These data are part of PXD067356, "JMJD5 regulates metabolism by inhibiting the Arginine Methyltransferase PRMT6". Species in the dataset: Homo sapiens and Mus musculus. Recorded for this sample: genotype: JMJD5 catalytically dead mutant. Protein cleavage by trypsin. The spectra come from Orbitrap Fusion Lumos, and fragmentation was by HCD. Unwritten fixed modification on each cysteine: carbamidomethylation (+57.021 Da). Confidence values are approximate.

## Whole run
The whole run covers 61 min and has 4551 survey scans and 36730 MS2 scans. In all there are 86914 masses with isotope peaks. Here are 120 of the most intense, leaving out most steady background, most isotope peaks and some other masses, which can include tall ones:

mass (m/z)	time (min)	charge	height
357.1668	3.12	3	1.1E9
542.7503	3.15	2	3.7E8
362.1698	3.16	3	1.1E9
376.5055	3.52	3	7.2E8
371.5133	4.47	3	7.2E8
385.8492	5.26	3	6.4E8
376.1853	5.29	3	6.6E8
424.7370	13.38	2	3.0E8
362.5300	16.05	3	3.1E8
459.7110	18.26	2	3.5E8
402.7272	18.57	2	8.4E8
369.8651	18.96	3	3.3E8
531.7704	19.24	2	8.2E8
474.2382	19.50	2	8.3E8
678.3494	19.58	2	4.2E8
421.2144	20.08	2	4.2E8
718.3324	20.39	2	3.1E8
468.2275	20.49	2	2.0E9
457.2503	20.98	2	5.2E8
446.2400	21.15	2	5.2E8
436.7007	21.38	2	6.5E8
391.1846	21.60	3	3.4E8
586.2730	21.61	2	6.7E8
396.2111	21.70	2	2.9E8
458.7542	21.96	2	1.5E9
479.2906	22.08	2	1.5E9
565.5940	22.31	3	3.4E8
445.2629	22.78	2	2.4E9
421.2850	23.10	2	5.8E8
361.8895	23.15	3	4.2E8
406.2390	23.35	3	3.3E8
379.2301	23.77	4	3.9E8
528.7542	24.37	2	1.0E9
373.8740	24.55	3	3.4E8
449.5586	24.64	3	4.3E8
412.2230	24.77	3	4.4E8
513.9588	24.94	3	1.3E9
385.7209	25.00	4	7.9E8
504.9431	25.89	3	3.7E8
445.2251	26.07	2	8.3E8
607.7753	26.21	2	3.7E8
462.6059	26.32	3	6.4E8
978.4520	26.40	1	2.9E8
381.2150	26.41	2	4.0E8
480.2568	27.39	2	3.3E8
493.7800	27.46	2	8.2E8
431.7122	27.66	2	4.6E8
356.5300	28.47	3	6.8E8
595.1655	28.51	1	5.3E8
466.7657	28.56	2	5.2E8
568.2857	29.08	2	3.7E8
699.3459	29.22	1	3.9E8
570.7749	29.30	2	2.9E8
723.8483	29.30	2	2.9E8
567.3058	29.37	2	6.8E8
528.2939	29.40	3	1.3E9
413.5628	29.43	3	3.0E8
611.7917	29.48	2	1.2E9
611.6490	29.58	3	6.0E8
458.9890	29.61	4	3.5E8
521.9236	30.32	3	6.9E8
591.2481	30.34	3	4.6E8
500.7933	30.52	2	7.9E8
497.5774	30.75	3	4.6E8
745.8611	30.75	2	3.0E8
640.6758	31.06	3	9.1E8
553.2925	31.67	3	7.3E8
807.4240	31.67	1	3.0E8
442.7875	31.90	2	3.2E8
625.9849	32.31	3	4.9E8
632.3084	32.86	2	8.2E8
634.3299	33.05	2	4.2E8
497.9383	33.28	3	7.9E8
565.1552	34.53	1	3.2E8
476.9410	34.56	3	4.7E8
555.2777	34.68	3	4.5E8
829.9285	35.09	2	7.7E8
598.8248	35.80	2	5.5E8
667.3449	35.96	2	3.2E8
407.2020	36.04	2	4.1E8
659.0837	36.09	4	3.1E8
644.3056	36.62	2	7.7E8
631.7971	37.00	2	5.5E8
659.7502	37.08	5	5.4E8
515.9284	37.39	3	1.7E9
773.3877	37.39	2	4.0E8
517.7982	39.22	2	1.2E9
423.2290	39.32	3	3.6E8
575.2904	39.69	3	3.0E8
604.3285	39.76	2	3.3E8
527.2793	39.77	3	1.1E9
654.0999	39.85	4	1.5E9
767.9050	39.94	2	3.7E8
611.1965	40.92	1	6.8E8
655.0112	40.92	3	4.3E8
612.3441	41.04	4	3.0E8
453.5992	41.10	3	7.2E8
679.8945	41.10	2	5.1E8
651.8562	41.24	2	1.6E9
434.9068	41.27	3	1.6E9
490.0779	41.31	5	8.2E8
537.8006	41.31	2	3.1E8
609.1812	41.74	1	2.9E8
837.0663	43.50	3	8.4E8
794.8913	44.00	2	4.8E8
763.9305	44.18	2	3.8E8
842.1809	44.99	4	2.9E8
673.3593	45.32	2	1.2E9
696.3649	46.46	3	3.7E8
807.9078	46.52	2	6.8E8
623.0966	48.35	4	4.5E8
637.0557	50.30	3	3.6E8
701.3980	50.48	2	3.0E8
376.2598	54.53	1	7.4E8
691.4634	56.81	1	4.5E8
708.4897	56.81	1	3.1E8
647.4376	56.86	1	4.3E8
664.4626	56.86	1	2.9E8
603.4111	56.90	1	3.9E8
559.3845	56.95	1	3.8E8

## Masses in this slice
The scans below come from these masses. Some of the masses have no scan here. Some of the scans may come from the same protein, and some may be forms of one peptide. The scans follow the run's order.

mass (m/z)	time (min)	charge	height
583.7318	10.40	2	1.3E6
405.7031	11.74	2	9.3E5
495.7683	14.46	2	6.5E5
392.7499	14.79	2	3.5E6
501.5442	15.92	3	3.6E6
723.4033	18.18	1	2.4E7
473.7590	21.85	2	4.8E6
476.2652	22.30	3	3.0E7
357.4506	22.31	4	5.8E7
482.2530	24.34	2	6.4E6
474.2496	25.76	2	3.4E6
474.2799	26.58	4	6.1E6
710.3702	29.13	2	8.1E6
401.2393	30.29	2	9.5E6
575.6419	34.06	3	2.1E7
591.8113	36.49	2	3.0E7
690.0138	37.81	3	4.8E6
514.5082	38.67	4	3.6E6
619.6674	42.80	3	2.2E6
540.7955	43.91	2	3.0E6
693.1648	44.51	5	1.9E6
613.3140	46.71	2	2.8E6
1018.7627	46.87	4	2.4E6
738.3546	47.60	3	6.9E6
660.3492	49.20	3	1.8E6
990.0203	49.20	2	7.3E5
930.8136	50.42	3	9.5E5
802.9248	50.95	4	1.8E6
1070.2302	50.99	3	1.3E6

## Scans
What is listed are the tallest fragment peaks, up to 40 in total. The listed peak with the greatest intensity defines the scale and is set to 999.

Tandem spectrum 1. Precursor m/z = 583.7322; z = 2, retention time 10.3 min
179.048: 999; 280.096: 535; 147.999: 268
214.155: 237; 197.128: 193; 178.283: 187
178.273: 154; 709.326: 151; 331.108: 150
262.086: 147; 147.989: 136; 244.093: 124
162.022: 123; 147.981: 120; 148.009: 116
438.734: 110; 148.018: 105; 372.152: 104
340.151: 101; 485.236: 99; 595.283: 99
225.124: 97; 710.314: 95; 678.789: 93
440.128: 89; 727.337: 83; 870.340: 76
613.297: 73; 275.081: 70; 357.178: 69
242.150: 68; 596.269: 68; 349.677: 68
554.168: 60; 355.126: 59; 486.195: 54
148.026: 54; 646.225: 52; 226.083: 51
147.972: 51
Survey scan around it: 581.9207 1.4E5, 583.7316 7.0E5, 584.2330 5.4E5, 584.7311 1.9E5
Peptide: QIDQQNCTC
Reliability: secure
Lower-ranked matches: -
Assignments: 179.048 is y1, 280.096 is y2, 214.155 is a2, 709.326 is b6-H2O, 262.086 is y2-H2O, 244.093 is internal DQ, 372.152 is internal DQQ, 340.151 is b3-NH3, 485.236 is b4, 595.283 is b5-H2O, 225.124 is b2-NH3, 710.314 is b6-NH3, 440.128 is y3, 727.337 is b6, 870.340 is b7-NH3, 613.297 is b5, 275.081 is internal NC, 357.178 is b3, 242.150 is b2, 596.269 is b5-NH3, 554.168 is y4, 486.195 is internal DQQN

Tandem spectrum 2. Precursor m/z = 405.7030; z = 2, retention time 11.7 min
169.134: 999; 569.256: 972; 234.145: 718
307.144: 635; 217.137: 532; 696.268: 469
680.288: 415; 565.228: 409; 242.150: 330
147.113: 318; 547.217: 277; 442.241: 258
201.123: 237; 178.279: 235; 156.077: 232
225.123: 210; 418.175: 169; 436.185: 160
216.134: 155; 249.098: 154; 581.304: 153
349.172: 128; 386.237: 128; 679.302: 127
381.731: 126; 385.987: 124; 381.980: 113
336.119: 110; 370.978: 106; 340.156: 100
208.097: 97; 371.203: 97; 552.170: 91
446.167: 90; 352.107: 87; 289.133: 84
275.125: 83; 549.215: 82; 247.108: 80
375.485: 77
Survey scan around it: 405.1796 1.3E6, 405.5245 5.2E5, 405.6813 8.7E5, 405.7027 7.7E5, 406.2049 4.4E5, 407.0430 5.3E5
Peptide: LQYGDSK
Reliability: probable
Lower-ranked matches: -
Assignments: 569.256 is y5, 234.145 is y2, 680.288 is y6-NH3, 242.150 is b2, 147.113 is y1, 225.123 is b2-NH3, 216.134 is y2-H2O, 349.172 is y3, 679.302 is y6-H2O, 336.119 is internal YGD, 340.156 is y6-H2O^2

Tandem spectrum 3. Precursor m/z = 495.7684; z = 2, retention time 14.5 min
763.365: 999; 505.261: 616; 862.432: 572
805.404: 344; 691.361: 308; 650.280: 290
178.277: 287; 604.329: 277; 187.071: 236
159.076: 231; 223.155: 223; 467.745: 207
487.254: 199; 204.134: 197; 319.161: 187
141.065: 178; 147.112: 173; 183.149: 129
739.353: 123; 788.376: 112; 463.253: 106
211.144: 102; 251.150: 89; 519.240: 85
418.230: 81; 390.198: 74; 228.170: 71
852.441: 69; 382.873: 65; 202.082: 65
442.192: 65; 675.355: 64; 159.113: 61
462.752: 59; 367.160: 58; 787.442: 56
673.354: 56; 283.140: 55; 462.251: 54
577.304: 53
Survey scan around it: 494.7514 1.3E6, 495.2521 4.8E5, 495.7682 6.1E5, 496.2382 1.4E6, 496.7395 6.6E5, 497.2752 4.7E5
Peptide: KVLMENEK
Reliability: secure
Lower-ranked matches: -
Assignments: 763.365 is y6, 862.432 is y7, 650.280 is y5, 487.254 is parent-NH3^2, 147.112 is y1, 211.144 is b2-NH3, 519.240 is y4, 390.198 is y3, 228.170 is b2
Further peaks fit a co-eluting peptide: GENSVSVDGK/2 at m/z 496.24, with 187.071 is b2, 204.134 is y2, 319.161 is y3, 418.230 is y4, 505.261 is y5, 604.329 is y6, 691.361 is y7, 805.404 is y8

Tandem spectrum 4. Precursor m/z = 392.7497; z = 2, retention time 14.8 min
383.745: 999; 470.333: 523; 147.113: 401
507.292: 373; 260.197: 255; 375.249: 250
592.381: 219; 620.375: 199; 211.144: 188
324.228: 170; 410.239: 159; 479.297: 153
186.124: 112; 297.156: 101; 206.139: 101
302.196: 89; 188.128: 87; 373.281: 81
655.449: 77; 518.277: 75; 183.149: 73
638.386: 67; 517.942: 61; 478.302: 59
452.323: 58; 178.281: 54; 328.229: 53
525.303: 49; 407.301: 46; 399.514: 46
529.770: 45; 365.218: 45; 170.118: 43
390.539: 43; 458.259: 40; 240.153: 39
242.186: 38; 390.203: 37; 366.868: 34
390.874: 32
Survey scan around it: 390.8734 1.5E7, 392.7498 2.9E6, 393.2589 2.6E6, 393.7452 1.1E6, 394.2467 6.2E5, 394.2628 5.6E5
Peptide: EGKPLLK
Reliability: probable
Lower-ranked matches: -
Assignments: 383.745 is parent-H2O^2, 470.333 is y4, 147.113 is y1, 507.292 is b5-H2O, 260.197 is y2, 620.375 is b6-H2O, 211.144 is internal PL, 324.228 is internal PLL, 186.124 is internal GK, 297.156 is b3-H2O, 373.281 is y3, 655.449 is y6, 183.149 is internal PL-CO, 638.386 is b6, 452.323 is y4-H2O, 328.229 is y6^2, 525.303 is b5, 242.186 is y2-H2O

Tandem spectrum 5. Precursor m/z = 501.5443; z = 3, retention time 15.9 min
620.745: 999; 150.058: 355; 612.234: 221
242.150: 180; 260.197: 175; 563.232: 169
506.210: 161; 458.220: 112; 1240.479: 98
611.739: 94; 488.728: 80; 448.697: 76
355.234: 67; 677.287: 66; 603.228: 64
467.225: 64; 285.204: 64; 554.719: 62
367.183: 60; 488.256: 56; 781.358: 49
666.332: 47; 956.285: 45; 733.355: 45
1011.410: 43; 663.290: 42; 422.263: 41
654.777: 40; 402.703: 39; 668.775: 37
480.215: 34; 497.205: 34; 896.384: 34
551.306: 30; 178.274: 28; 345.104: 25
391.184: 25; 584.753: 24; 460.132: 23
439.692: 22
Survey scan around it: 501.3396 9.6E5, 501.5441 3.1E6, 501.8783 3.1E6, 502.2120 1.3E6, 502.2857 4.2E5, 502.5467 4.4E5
Peptide: RKHEDDDDNDIM
Reliability: secure
Lower-ranked matches: -
Assignments: 620.745 is b10^2, 150.058 is y1, 612.234 is b10-NH3^2, 563.232 is b9^2, 506.210 is b8^2, 1240.479 is b10, 611.739 is b10-H2O^2, 448.697 is b7^2, 677.287 is b11^2, 285.204 is b2, 554.719 is b9-NH3^2, 781.358 is b6, 666.332 is b5, 1011.410 is b8, 422.263 is b3, 668.775 is b11-NH3^2, 497.205 is b8-H2O^2, 896.384 is b7, 551.306 is b4, 345.104 is internal DDN, 391.184 is b6^2, 460.132 is internal DDDN, 439.692 is b7-H2O^2

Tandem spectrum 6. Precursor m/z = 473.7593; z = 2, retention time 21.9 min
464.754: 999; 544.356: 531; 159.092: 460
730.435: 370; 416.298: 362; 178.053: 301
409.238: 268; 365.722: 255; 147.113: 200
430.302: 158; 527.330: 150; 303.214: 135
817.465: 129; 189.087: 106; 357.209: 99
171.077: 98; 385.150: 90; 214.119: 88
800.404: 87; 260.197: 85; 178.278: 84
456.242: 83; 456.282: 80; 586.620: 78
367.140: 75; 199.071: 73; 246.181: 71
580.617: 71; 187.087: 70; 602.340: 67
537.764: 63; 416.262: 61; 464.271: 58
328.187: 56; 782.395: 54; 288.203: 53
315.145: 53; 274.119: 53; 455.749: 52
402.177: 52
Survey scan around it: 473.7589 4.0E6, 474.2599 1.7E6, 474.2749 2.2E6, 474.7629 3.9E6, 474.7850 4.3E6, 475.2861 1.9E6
Peptide: ESWQLRK
Reliability: secure
Lower-ranked matches: -
Assignments: 464.754 is parent-H2O^2, 544.356 is y4, 159.092 is Imm-W, 730.435 is y5, 416.298 is y3, 409.238 is y6^2, 365.722 is y5^2, 147.113 is y1, 527.330 is y4-NH3, 303.214 is y2, 817.465 is y6, 189.087 is a2, 357.209 is y5-NH3^2, 385.150 is b3-H2O, 800.404 is b6, 199.071 is b2-H2O, 782.395 is b6-H2O, 315.145 is internal WQ, 274.119 is internal SW, 402.177 is internal SWQ

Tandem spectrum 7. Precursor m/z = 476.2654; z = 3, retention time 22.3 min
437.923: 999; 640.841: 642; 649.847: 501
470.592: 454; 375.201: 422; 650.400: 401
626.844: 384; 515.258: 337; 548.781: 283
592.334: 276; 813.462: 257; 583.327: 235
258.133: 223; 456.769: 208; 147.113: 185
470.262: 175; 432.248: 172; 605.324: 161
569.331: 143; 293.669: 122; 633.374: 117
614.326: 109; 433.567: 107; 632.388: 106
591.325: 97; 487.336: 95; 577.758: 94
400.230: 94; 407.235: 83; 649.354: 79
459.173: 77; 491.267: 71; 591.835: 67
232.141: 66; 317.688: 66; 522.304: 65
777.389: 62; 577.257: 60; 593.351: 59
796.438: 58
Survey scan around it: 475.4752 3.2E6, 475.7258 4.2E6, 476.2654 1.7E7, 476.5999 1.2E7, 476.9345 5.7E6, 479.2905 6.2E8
Peptide: DKRDVYYRLAK
Reliability: secure
Lower-ranked matches: -
Assignments: 437.923 is y10^3, 640.841 is b10^2, 470.592 is parent-NH3^3, 650.400 is y5, 515.258 is b4, 548.781 is b8^2, 592.334 is y9^2, 813.462 is y6, 583.327 is y9-H2O^2, 258.133 is b4^2, 456.769 is y7^2, 147.113 is y1, 470.262 is parent-H2O^3, 605.324 is b9^2, 633.374 is y5-NH3, 614.326 is b5, 487.336 is y4, 400.230 is b3, 407.235 is y6^2, 777.389 is b6, 796.438 is y6-NH3

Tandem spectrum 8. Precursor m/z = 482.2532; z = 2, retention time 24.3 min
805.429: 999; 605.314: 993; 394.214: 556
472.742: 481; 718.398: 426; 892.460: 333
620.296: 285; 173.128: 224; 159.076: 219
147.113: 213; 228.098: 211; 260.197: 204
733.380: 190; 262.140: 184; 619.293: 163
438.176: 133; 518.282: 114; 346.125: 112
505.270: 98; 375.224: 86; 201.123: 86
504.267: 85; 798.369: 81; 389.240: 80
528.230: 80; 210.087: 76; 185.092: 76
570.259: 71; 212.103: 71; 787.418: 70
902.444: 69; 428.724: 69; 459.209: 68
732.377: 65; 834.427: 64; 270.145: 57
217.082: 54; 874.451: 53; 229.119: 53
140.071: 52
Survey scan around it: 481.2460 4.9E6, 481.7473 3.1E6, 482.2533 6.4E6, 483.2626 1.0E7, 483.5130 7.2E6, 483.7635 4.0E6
Peptide: ASSLSEELK
Reliability: secure
Lower-ranked matches: -
Assignments: 805.429 is y7, 605.314 is y5, 394.214 is y7-H2O^2, 718.398 is y6, 892.460 is y8, 173.128 is internal SL-CO, 159.076 is b2, 147.113 is y1, 228.098 is b3-H2O, 260.197 is y2, 518.282 is y4, 346.125 is internal SEE, 201.123 is internal SL, 389.240 is y3, 787.418 is y7-H2O, 459.209 is internal LSEE, 217.082 is internal SE, 874.451 is y8-H2O
Further peaks fit a co-eluting peptide: QTLDELDK/2 at m/z 481.25, with 262.140 is y2, 375.224 is y3, 504.267 is y4, 619.293 is y5, 732.377 is y6

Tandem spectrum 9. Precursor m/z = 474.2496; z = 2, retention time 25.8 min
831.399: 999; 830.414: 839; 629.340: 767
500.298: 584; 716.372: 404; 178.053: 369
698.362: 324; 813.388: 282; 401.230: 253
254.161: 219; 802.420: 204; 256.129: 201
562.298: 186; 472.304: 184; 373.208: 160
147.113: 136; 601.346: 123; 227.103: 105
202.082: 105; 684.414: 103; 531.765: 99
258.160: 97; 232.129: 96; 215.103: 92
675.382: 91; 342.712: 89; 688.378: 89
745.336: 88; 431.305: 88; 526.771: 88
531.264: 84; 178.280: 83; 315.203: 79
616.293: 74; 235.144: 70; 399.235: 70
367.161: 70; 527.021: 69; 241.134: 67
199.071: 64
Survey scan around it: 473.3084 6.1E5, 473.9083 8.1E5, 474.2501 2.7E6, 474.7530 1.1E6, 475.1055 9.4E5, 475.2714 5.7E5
Peptide: RPFVESNV
Reliability: secure
Lower-ranked matches: -
Assignments: 830.414 is b7, 629.340 is b5, 500.298 is b4, 716.372 is b6, 698.362 is b6-H2O, 813.388 is b7-NH3, 401.230 is b3, 254.161 is b2, 802.420 is a7, 472.304 is a4, 601.346 is a5, 202.082 is internal SN, 232.129 is y2, 215.103 is y2-NH3, 688.378 is a6

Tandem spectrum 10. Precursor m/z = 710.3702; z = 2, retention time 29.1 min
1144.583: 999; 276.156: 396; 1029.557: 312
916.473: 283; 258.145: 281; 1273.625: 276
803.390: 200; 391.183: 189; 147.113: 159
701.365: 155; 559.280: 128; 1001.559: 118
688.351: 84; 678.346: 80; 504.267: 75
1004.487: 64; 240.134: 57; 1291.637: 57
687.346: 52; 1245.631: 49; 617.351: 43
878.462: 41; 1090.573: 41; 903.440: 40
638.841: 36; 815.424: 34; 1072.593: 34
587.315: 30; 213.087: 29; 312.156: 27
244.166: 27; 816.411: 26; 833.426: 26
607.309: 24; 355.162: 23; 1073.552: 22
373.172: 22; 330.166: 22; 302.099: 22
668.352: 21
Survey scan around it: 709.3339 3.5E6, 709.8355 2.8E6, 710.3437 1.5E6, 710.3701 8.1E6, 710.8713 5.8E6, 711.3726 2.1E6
Peptide: (+42.01)-TSVTRSEIIDEK
Reliability: secure
Lower-ranked matches: -
Assignments: 1144.583 is b10, 276.156 is y2, 1029.557 is b9, 916.473 is b8, 258.145 is y2-H2O, 1273.625 is b11, 803.390 is b7, 391.183 is y3, 147.113 is y1, 701.365 is parent-H2O^2, 1001.559 is a9, 504.267 is y4, 1245.631 is a11, 617.351 is y5, 1090.573 is y9, 638.841 is y11^2, 587.315 is b5, 213.087 is b2-H2O, 312.156 is b3-H2O, 833.426 is y7, 1073.552 is y9-NH3, 373.172 is y3-H2O, 330.166 is b3

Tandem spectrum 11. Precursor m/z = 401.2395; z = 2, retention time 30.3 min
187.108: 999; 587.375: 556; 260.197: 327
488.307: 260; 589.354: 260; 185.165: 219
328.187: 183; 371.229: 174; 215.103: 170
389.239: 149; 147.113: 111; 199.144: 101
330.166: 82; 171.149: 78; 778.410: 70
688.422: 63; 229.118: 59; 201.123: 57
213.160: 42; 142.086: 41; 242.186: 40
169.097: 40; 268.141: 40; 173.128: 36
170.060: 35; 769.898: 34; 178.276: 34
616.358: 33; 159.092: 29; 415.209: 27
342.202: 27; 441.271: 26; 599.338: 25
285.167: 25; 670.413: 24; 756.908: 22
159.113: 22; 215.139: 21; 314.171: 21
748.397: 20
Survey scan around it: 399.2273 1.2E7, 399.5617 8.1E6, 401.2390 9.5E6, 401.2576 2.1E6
Peptide: DVVVELK
Reliability: favoured
Lower-ranked matches: -
Assignments: 187.108 is a2, 587.375 is y5, 260.197 is y2, 488.307 is y4, 328.187 is internal VVE, 371.229 is y3-H2O, 215.103 is b2, 389.239 is y3, 147.113 is y1, 199.144 is internal VV, 171.149 is internal VV-CO, 229.118 is internal VE, 201.123 is internal VE-CO, 242.186 is y2-H2O, 342.202 is internal VEL, 441.271 is internal VVEL, 314.171 is b3

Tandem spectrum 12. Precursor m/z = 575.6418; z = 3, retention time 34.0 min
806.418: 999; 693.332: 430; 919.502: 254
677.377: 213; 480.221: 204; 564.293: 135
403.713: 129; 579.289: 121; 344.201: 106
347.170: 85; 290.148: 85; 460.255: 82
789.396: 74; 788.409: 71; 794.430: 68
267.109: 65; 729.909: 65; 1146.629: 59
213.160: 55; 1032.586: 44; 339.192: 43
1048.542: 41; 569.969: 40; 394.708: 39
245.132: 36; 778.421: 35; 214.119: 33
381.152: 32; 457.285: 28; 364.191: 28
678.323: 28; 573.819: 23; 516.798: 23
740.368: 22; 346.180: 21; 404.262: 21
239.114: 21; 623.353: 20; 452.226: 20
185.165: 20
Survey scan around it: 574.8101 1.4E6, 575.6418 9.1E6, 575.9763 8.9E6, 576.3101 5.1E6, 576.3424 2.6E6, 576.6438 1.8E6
Peptide: HENVVNLIEICRTK
Reliability: secure
Lower-ranked matches: -
Assignments: 806.418 is b7, 693.332 is b6, 919.502 is b8, 677.377 is y5, 480.221 is b4, 564.293 is y4, 403.713 is b7^2, 579.289 is b5, 347.170 is b6^2, 290.148 is b5^2, 460.255 is b8^2, 789.396 is b7-NH3, 788.409 is b7-H2O, 794.430 is y13^2, 267.109 is b2, 729.909 is y12^2, 1146.629 is y9, 1032.586 is y8, 339.192 is y5^2, 1048.542 is b9, 569.969 is parent-NH3^3, 394.708 is b7-H2O^2, 778.421 is a7, 214.119 is internal NV, 381.152 is b3, 573.819 is y9^2, 516.798 is y8^2, 404.262 is y3, 239.114 is a2, 623.353 is y10^2, 452.226 is a4

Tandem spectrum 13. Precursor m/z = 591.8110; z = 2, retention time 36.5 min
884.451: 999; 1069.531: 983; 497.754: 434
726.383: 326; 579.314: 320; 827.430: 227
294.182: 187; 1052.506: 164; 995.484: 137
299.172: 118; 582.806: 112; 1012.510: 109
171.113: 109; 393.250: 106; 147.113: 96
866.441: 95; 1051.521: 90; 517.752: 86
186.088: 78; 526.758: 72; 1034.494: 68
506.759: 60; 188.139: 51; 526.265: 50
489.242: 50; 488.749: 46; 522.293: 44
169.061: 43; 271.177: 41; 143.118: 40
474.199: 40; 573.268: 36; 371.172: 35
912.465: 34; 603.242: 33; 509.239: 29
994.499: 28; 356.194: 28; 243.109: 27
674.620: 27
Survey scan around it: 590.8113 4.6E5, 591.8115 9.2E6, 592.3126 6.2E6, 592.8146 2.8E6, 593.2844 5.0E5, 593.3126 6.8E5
Peptide: IGQGTFGEVFK
Reliability: secure
Lower-ranked matches: -
Assignments: 884.451 is y8, 1069.531 is y10, 497.754 is y9-H2O^2, 726.383 is y6, 579.314 is y5, 827.430 is y7, 294.182 is y2, 1052.506 is y10-NH3, 995.484 is y9-NH3, 299.172 is b3, 582.806 is parent-H2O^2, 1012.510 is y9, 171.113 is b2, 393.250 is y3, 147.113 is y1, 866.441 is y8-H2O, 1051.521 is y10-H2O, 186.088 is internal GQ, 526.758 is y10-NH3^2, 506.759 is y9^2, 526.265 is y10-H2O^2, 522.293 is y4, 271.177 is a3, 143.118 is a2, 994.499 is y9-H2O, 356.194 is b4, 243.109 is internal GQG

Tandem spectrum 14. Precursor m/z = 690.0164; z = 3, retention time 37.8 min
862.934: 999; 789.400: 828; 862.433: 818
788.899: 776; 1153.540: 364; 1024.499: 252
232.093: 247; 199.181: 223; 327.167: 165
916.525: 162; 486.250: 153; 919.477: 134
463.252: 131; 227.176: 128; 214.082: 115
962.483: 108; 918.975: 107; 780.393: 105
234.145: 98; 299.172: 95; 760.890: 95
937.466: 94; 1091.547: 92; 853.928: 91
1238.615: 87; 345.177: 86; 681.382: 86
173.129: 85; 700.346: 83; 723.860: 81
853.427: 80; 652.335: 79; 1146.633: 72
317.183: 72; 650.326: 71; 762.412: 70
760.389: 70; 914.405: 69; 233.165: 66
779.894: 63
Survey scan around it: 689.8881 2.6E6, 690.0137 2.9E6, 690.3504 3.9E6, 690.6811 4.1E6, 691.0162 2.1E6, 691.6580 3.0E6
Peptide: SGSLFGSSRVQYVVDHAMK
Reliability: probable
Lower-ranked matches: -
Assignments: 862.934 is y15^2 13C, 789.400 is y14^2 13C, 862.433 is y15^2, 788.899 is y14^2, 232.093 is b3, 327.167 is b4-H2O, 486.250 is y4, 919.477 is y16^2 13C, 214.082 is b3-H2O, 962.483 is y8, 918.975 is y16^2, 780.393 is y14-NH3^2, 760.890 is y13^2 13C, 853.928 is y15-NH3^2, 345.177 is b4, 700.346 is y6, 853.427 is y15-H2O^2, 317.183 is a4, 760.389 is y13^2, 779.894 is y14-H2O^2

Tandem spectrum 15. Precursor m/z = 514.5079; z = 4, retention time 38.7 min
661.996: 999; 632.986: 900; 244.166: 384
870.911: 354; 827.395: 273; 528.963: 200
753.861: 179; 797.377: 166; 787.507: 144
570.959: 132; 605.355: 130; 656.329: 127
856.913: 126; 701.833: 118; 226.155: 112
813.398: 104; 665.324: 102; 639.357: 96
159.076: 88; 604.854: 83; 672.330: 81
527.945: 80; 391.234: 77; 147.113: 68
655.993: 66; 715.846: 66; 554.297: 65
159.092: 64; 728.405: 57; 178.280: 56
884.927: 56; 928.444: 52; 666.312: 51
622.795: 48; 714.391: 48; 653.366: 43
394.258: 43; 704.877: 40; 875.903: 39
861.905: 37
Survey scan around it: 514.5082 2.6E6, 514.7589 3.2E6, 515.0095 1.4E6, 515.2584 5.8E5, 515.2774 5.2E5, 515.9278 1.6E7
Peptide: ASWEERDRMIQVYFPK
Reliability: secure
Lower-ranked matches: -
Assignments: 661.996 is y15^3, 632.986 is y14^3, 244.166 is y2, 570.959 is y13^3, 701.833 is b11^2, 226.155 is y2-H2O, 159.076 is b2, 527.945 is y12^3, 391.234 is y3, 147.113 is y1, 554.297 is y4, 159.092 is Imm-W, 653.366 is y5

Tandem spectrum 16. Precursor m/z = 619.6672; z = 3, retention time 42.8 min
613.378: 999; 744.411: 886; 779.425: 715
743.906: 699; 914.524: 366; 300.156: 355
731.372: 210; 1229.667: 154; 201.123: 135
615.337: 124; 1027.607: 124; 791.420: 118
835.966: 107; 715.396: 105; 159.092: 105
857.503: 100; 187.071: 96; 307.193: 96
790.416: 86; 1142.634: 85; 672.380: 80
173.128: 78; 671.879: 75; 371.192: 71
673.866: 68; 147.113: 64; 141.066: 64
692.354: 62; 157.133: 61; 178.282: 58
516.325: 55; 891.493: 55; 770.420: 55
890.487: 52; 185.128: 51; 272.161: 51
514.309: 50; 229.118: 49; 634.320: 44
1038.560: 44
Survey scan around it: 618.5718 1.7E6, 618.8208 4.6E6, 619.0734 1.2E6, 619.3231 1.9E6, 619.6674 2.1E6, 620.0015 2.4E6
Peptide: ADIAGSISDLGLMPGGRVK
Reliability: secure
Lower-ranked matches: -
Assignments: 613.378 is y6, 744.411 is y7, 779.425 is y16^2, 743.906 is y15^2, 914.524 is y9, 300.156 is b3, 1229.667 is y12, 201.123 is internal SI, 615.337 is y12^2, 1027.607 is y10, 835.966 is y17^2, 715.396 is y14^2, 857.503 is y8, 187.071 is b2, 307.193 is y6^2, 1142.634 is y11, 672.380 is y13^2 13C, 173.128 is internal SI-CO, 671.879 is y13^2, 371.192 is b4, 147.113 is y1, 157.133 is internal IA-CO, 516.325 is y5, 770.420 is y16-H2O^2, 185.128 is internal IA, 272.161 is a3, 514.309 is y10^2, 229.118 is internal DI

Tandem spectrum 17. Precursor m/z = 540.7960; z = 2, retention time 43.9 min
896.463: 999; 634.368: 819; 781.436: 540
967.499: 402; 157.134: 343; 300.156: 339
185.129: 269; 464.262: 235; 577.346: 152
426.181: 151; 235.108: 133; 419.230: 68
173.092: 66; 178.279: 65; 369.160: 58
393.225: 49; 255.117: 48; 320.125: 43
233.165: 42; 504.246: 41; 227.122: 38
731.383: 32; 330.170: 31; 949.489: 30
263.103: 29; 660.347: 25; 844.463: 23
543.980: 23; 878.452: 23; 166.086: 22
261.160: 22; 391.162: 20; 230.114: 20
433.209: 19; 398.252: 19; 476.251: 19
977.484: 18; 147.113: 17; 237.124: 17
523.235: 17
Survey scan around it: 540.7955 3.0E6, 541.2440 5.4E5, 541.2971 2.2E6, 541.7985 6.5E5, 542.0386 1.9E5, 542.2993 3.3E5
Peptide: LADFGLARAF
Reliability: secure
Lower-ranked matches: -
Assignments: 896.463 is y8, 634.368 is y6, 781.436 is y7, 967.499 is y9, 157.134 is a2, 300.156 is b3, 185.129 is b2, 464.262 is y4, 577.346 is y5, 235.108 is internal DF-CO, 393.225 is y3, 320.125 is internal DFG, 504.246 is b5, 949.489 is y9-H2O, 263.103 is internal DF, 844.463 is b8, 878.452 is y8-H2O, 166.086 is y1, 391.162 is internal ADFG, 433.209 is internal DFGL, 398.252 is internal GLAR, 476.251 is a5, 237.124 is y2

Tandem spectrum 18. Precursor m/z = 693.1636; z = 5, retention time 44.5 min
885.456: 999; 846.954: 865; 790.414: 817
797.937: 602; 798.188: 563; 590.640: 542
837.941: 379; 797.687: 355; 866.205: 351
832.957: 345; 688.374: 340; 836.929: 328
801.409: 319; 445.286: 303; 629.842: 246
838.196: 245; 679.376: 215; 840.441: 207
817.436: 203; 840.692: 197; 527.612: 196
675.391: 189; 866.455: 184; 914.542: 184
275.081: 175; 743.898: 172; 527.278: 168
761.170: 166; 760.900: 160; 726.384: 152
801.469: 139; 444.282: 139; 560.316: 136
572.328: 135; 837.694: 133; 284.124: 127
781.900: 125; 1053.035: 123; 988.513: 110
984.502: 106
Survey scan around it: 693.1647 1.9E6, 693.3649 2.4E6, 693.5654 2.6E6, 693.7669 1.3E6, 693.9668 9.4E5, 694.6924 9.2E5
Peptide: NCFIRGSVVRYVQLPADEVDTQLLQDAARK
Reliability: secure
Lower-ranked matches: -
Assignments: 885.456 is y16^2, 846.954 is b14^2, 790.414 is b13^2, 590.640 is y16^3, 837.941 is b14-H2O^2, 866.205 is parent^4, 688.374 is y6, 836.929 is y15^2, 801.409 is y14^2, 445.286 is y4, 629.842 is y11^2, 679.376 is y12^2, 527.612 is b13^3 13C, 866.455 is parent^4 13C, 914.542 is y8, 275.081 is b2, 743.898 is y13^2, 527.278 is b13^3, 726.384 is b12^2, 560.316 is y5, 572.328 is y10^2, 284.124 is internal PAD, 781.900 is b13-NH3^2, 1053.035 is b18^2, 988.513 is b17^2

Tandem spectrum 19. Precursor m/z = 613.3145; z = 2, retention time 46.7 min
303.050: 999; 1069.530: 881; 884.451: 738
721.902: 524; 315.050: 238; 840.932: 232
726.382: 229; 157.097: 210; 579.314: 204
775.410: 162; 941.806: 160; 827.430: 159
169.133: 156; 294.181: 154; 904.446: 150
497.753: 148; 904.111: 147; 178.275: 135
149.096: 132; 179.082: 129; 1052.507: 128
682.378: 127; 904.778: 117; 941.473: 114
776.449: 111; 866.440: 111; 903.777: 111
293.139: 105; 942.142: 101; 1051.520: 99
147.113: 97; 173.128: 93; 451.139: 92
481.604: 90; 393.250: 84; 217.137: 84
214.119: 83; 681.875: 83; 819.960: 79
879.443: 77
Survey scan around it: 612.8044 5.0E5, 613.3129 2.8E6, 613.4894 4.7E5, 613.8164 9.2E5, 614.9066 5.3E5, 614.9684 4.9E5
Relative to scan 13, this peptide measures about 43.01 Da heavier. The peaks in common include that scan's y1, y2, y3, y5, y6, y7, y8 and y10. Shifted by that mass: that scan's b2 to 214.119.
Peptide: (+43.01)-IGQGTFGEVFK
Reliability: probable
Lower-ranked matches: -
Assignments: 1069.530 is y10, 884.451 is y8, 726.382 is y6, 157.097 is b1, 579.314 is y5, 827.430 is y7, 294.181 is y2, 497.753 is y9-H2O^2, 1052.507 is y10-NH3, 866.440 is y8-H2O, 1051.520 is y10-H2O, 147.113 is y1, 393.250 is y3, 214.119 is b2

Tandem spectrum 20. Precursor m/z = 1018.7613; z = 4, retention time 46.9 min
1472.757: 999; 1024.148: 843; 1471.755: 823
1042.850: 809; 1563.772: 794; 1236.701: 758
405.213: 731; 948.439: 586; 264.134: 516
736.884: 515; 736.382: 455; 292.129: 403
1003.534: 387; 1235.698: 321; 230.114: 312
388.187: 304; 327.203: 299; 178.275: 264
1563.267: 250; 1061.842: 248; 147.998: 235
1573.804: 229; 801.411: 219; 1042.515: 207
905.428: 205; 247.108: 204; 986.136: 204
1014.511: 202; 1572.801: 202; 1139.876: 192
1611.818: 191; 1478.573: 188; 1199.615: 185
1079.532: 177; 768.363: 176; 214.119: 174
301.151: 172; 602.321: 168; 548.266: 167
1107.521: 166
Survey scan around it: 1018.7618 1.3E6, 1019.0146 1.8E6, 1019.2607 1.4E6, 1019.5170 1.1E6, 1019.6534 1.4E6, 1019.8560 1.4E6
Peptide: QYLLTQAQPGPWEYHSAVLTSQTPEEICANIIREK as its M+1 isotope
Reliability: uncertain
Lower-ranked matches: -
Assignments: 1472.757 is y12 13C, 1471.755 is y12, 1042.850 is y27^3 13C, 1563.772 is y27^2 13C, 405.213 is b3, 264.134 is a2, 736.884 is y12^2 13C, 736.382 is y12^2, 292.129 is b2, 1003.534 is y8, 388.187 is b3-NH3, 1563.267 is y27^2, 1573.804 is y13 13C, 801.411 is b7-NH3, 1042.515 is y27^3, 1572.801 is y13, 301.151 is internal TQA, 602.321 is b5-NH3

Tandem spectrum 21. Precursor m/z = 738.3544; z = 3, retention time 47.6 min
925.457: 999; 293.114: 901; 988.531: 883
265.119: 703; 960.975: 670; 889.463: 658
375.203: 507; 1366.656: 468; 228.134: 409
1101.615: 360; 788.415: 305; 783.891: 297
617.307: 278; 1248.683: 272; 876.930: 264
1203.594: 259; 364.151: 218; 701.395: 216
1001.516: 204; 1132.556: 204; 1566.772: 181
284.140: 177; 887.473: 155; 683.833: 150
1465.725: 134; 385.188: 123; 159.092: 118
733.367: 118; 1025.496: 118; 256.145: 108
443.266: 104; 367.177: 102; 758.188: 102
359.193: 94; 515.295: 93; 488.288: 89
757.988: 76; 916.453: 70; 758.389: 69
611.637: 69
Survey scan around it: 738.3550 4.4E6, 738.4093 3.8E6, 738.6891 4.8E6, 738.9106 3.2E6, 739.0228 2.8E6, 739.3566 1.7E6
Peptide: YEAPWTVYAMNWSVRPDK
Reliability: secure
Lower-ranked matches: -
Assignments: 925.457 is y15^2, 293.114 is b2, 265.119 is a2, 960.975 is y16^2, 1366.656 is y11, 783.891 is y13^2, 617.307 is y15^3, 876.930 is y14^2, 1203.594 is y10, 364.151 is b3, 701.395 is y6, 1001.516 is y8, 1132.556 is y9, 1566.772 is y13, 284.140 is internal PW, 887.473 is y7, 683.833 is y11^2, 1465.725 is y12, 385.188 is internal PWT, 159.092 is Imm-W, 733.367 is y12^2, 1025.496 is y17^2, 256.145 is internal PW-CO, 367.177 is internal PWT-H2O, 359.193 is y3, 515.295 is y4, 916.453 is y15-H2O^2
Further peaks fit a co-eluting peptide: LNFIVTGLQDIDK/2 at m/z 738.41, with 228.134 is b2, 375.203 is b3, 488.288 is b4, 788.415 is y7, 889.463 is y8, 988.531 is y9, 1101.615 is y10, 1248.683 is y11

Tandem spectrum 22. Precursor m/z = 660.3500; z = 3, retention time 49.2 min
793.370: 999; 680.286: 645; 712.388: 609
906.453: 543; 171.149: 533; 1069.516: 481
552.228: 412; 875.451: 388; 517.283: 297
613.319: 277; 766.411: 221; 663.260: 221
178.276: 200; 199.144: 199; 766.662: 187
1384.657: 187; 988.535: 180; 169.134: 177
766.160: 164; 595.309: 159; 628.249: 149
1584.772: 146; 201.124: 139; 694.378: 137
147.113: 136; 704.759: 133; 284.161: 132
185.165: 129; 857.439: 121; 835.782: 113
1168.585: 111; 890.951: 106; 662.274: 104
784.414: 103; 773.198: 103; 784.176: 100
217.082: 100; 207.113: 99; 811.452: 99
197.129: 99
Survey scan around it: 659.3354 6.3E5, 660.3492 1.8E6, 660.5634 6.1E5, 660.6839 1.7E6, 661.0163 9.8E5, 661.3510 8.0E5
Peptide: VVPVSLSEVYLLQCNMK
Reliability: secure
Lower-ranked matches: -
Assignments: 793.370 is y6, 680.286 is y5, 906.453 is y7, 171.149 is a2, 1069.516 is y8, 552.228 is y4, 613.319 is internal PVSLSE, 663.260 is y5-NH3, 199.144 is b2, 1384.657 is y11, 169.134 is internal VP-CO, 1584.772 is y13, 201.124 is internal SL, 147.113 is y1, 284.161 is internal PVS, 1168.585 is y9, 890.951 is y15^2, 217.082 is internal SE, 811.452 is b8, 197.129 is internal VP

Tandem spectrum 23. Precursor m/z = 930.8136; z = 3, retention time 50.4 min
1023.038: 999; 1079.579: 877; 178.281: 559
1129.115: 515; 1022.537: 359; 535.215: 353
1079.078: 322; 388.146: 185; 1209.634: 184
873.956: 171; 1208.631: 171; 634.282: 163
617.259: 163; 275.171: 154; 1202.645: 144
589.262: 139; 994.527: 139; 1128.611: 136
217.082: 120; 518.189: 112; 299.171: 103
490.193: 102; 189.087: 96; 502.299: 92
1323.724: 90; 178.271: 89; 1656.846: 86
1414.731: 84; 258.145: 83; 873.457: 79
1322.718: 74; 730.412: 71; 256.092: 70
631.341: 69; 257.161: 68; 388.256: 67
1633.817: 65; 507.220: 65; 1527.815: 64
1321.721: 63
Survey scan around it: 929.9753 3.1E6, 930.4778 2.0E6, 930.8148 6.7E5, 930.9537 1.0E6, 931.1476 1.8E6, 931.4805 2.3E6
Peptide: DTGNFVIGQILSDQSRDTIVENIQK
Reliability: probable
Lower-ranked matches: -
Assignments: 1022.537 is y18^2, 535.215 is b5, 1079.078 is y19^2, 388.146 is b4, 634.282 is b6, 617.259 is b6-NH3, 275.171 is y2, 1128.611 is y20^2, 217.082 is b2, 518.189 is b5-NH3, 299.171 is internal IGQ, 189.087 is a2, 502.299 is y4, 258.145 is y2-NH3, 873.457 is y15^2, 730.412 is y6, 256.092 is b3-H2O, 631.341 is y5, 257.161 is y2-H2O, 388.256 is y3, 507.220 is a5

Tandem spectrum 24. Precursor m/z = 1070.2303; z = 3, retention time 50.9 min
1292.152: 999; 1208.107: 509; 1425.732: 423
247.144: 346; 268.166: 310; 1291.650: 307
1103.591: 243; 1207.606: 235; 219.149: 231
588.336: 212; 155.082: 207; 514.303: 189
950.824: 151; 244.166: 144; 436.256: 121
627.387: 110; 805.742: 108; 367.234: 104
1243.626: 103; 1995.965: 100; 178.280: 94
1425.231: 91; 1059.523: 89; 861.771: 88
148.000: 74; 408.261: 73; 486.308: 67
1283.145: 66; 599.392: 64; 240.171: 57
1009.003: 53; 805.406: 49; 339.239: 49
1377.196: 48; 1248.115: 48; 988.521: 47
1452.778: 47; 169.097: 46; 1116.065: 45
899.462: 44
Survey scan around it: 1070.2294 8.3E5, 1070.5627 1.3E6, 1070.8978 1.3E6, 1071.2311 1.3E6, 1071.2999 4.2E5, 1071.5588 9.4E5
Peptide: VFIPGLPAPSLTMSNTMPRPSTPLDGVSTPK
Reliability: probable
Lower-ranked matches: -
Assignments: 1208.107 is y23^2 13C, 247.144 is b2, 268.166 is internal IPG, 1291.650 is y25^2, 1207.606 is y23^2, 219.149 is a2, 588.336 is y6, 514.303 is b5, 244.166 is y2, 436.256 is internal PGLPA, 627.387 is b6, 1425.231 is y28^2, 486.308 is a5, 1283.145 is y25-NH3^2, 599.392 is a6, 899.462 is y17^2

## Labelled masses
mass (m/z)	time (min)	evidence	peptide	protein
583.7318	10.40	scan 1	QIDQQNCTC	KEAP1
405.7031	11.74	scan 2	LQYGDSK	DYNC2I1
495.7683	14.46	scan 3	KVLMENEK	CDK9
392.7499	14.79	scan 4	EGKPLLK	-
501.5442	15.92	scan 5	RKHEDDDDNDIM	TAF9B
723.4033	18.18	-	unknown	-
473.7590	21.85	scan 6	ESWQLRK	ANAPC1
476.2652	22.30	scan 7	DKRDVYYRLAK	FTSJ1
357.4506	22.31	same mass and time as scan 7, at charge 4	DKRDVYYRLAK	FTSJ1
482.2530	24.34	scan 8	ASSLSEELK	DSN1
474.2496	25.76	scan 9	RPFVESNV	TANC2
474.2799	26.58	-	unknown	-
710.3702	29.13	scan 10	(+42.01)-TSVTRSEIIDEK	DSN1
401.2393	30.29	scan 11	DVVVELK (uncertain)	LSM2, if the peptide is right
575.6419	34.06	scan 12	HENVVNLIEICRTK	CDK9
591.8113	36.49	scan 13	IGQGTFGEVFK	CDK9
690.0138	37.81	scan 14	SGSLFGSSRVQYVVDHAMK	ANAPC1
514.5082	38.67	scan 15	ASWEERDRMIQVYFPK	MRPS22
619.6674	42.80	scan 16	ADIAGSISDLGLMPGGRVK	DYNC2I1
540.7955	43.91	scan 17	LADFGLARAF	CDK9 (or a close relative)
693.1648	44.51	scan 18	NCFIRGSVVRYVQLPADEVDTQLLQDAARK	LSM2
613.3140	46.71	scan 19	(+43.01)-IGQGTFGEVFK	CDK9
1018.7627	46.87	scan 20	QYLLTQAQPGPWEYHSAVLTSQTPEEICANIIREK as its M+1 isotope (uncertain)	ERAL1, if the peptide is right
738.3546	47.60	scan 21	YEAPWTVYAMNWSVRPDK	DCAF7
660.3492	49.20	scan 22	VVPVSLSEVYLLQCNMK	TANC2
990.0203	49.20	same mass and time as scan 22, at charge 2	VVPVSLSEVYLLQCNMK	TANC2
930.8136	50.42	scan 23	DTGNFVIGQILSDQSRDTIVENIQK	POLA1
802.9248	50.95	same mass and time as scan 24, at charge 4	VFIPGLPAPSLTMSNTMPRPSTPLDGVSTPK	ANAPC1
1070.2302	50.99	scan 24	VFIPGLPAPSLTMSNTMPRPSTPLDGVSTPK	ANAPC1

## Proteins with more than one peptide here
- Scans 2 and 16: 2 peptides of Cytoplasmic dynein 2 intermediate chain 1 (DYNC2I1, Q8WVS4). These scans cover residues 192-198 and 819-837 of its 1066 residues.
- Scans 3, 12, 13, 17 and 19: 4 peptides of Cyclin-dependent kinase 9 (CDK9, P50750). These scans cover residues 25-35, 49-56, 75-88 and 165-174 of its 372 residues. 1 of the peptides could also come from a close relative.
- Scans 6, 14 and 24: 3 peptides of Anaphase-promoting complex subunit 1 (ANAPC1, Q9H1A4). These scans cover residues 72-78, 227-245 and 509-539 of its 1944 residues.
- Scans 8 and 10: 2 peptides of Kinetochore-associated protein DSN1 homolog (DSN1, Q9H410). These scans cover residues 2-13 and 168-176 of its 356 residues.
- Scans 9 and 22: 2 peptides of Protein TANC2 (TANC2, Q9HCD6). These scans cover residues 678-694 and 1983-1990 of its 1990 residues.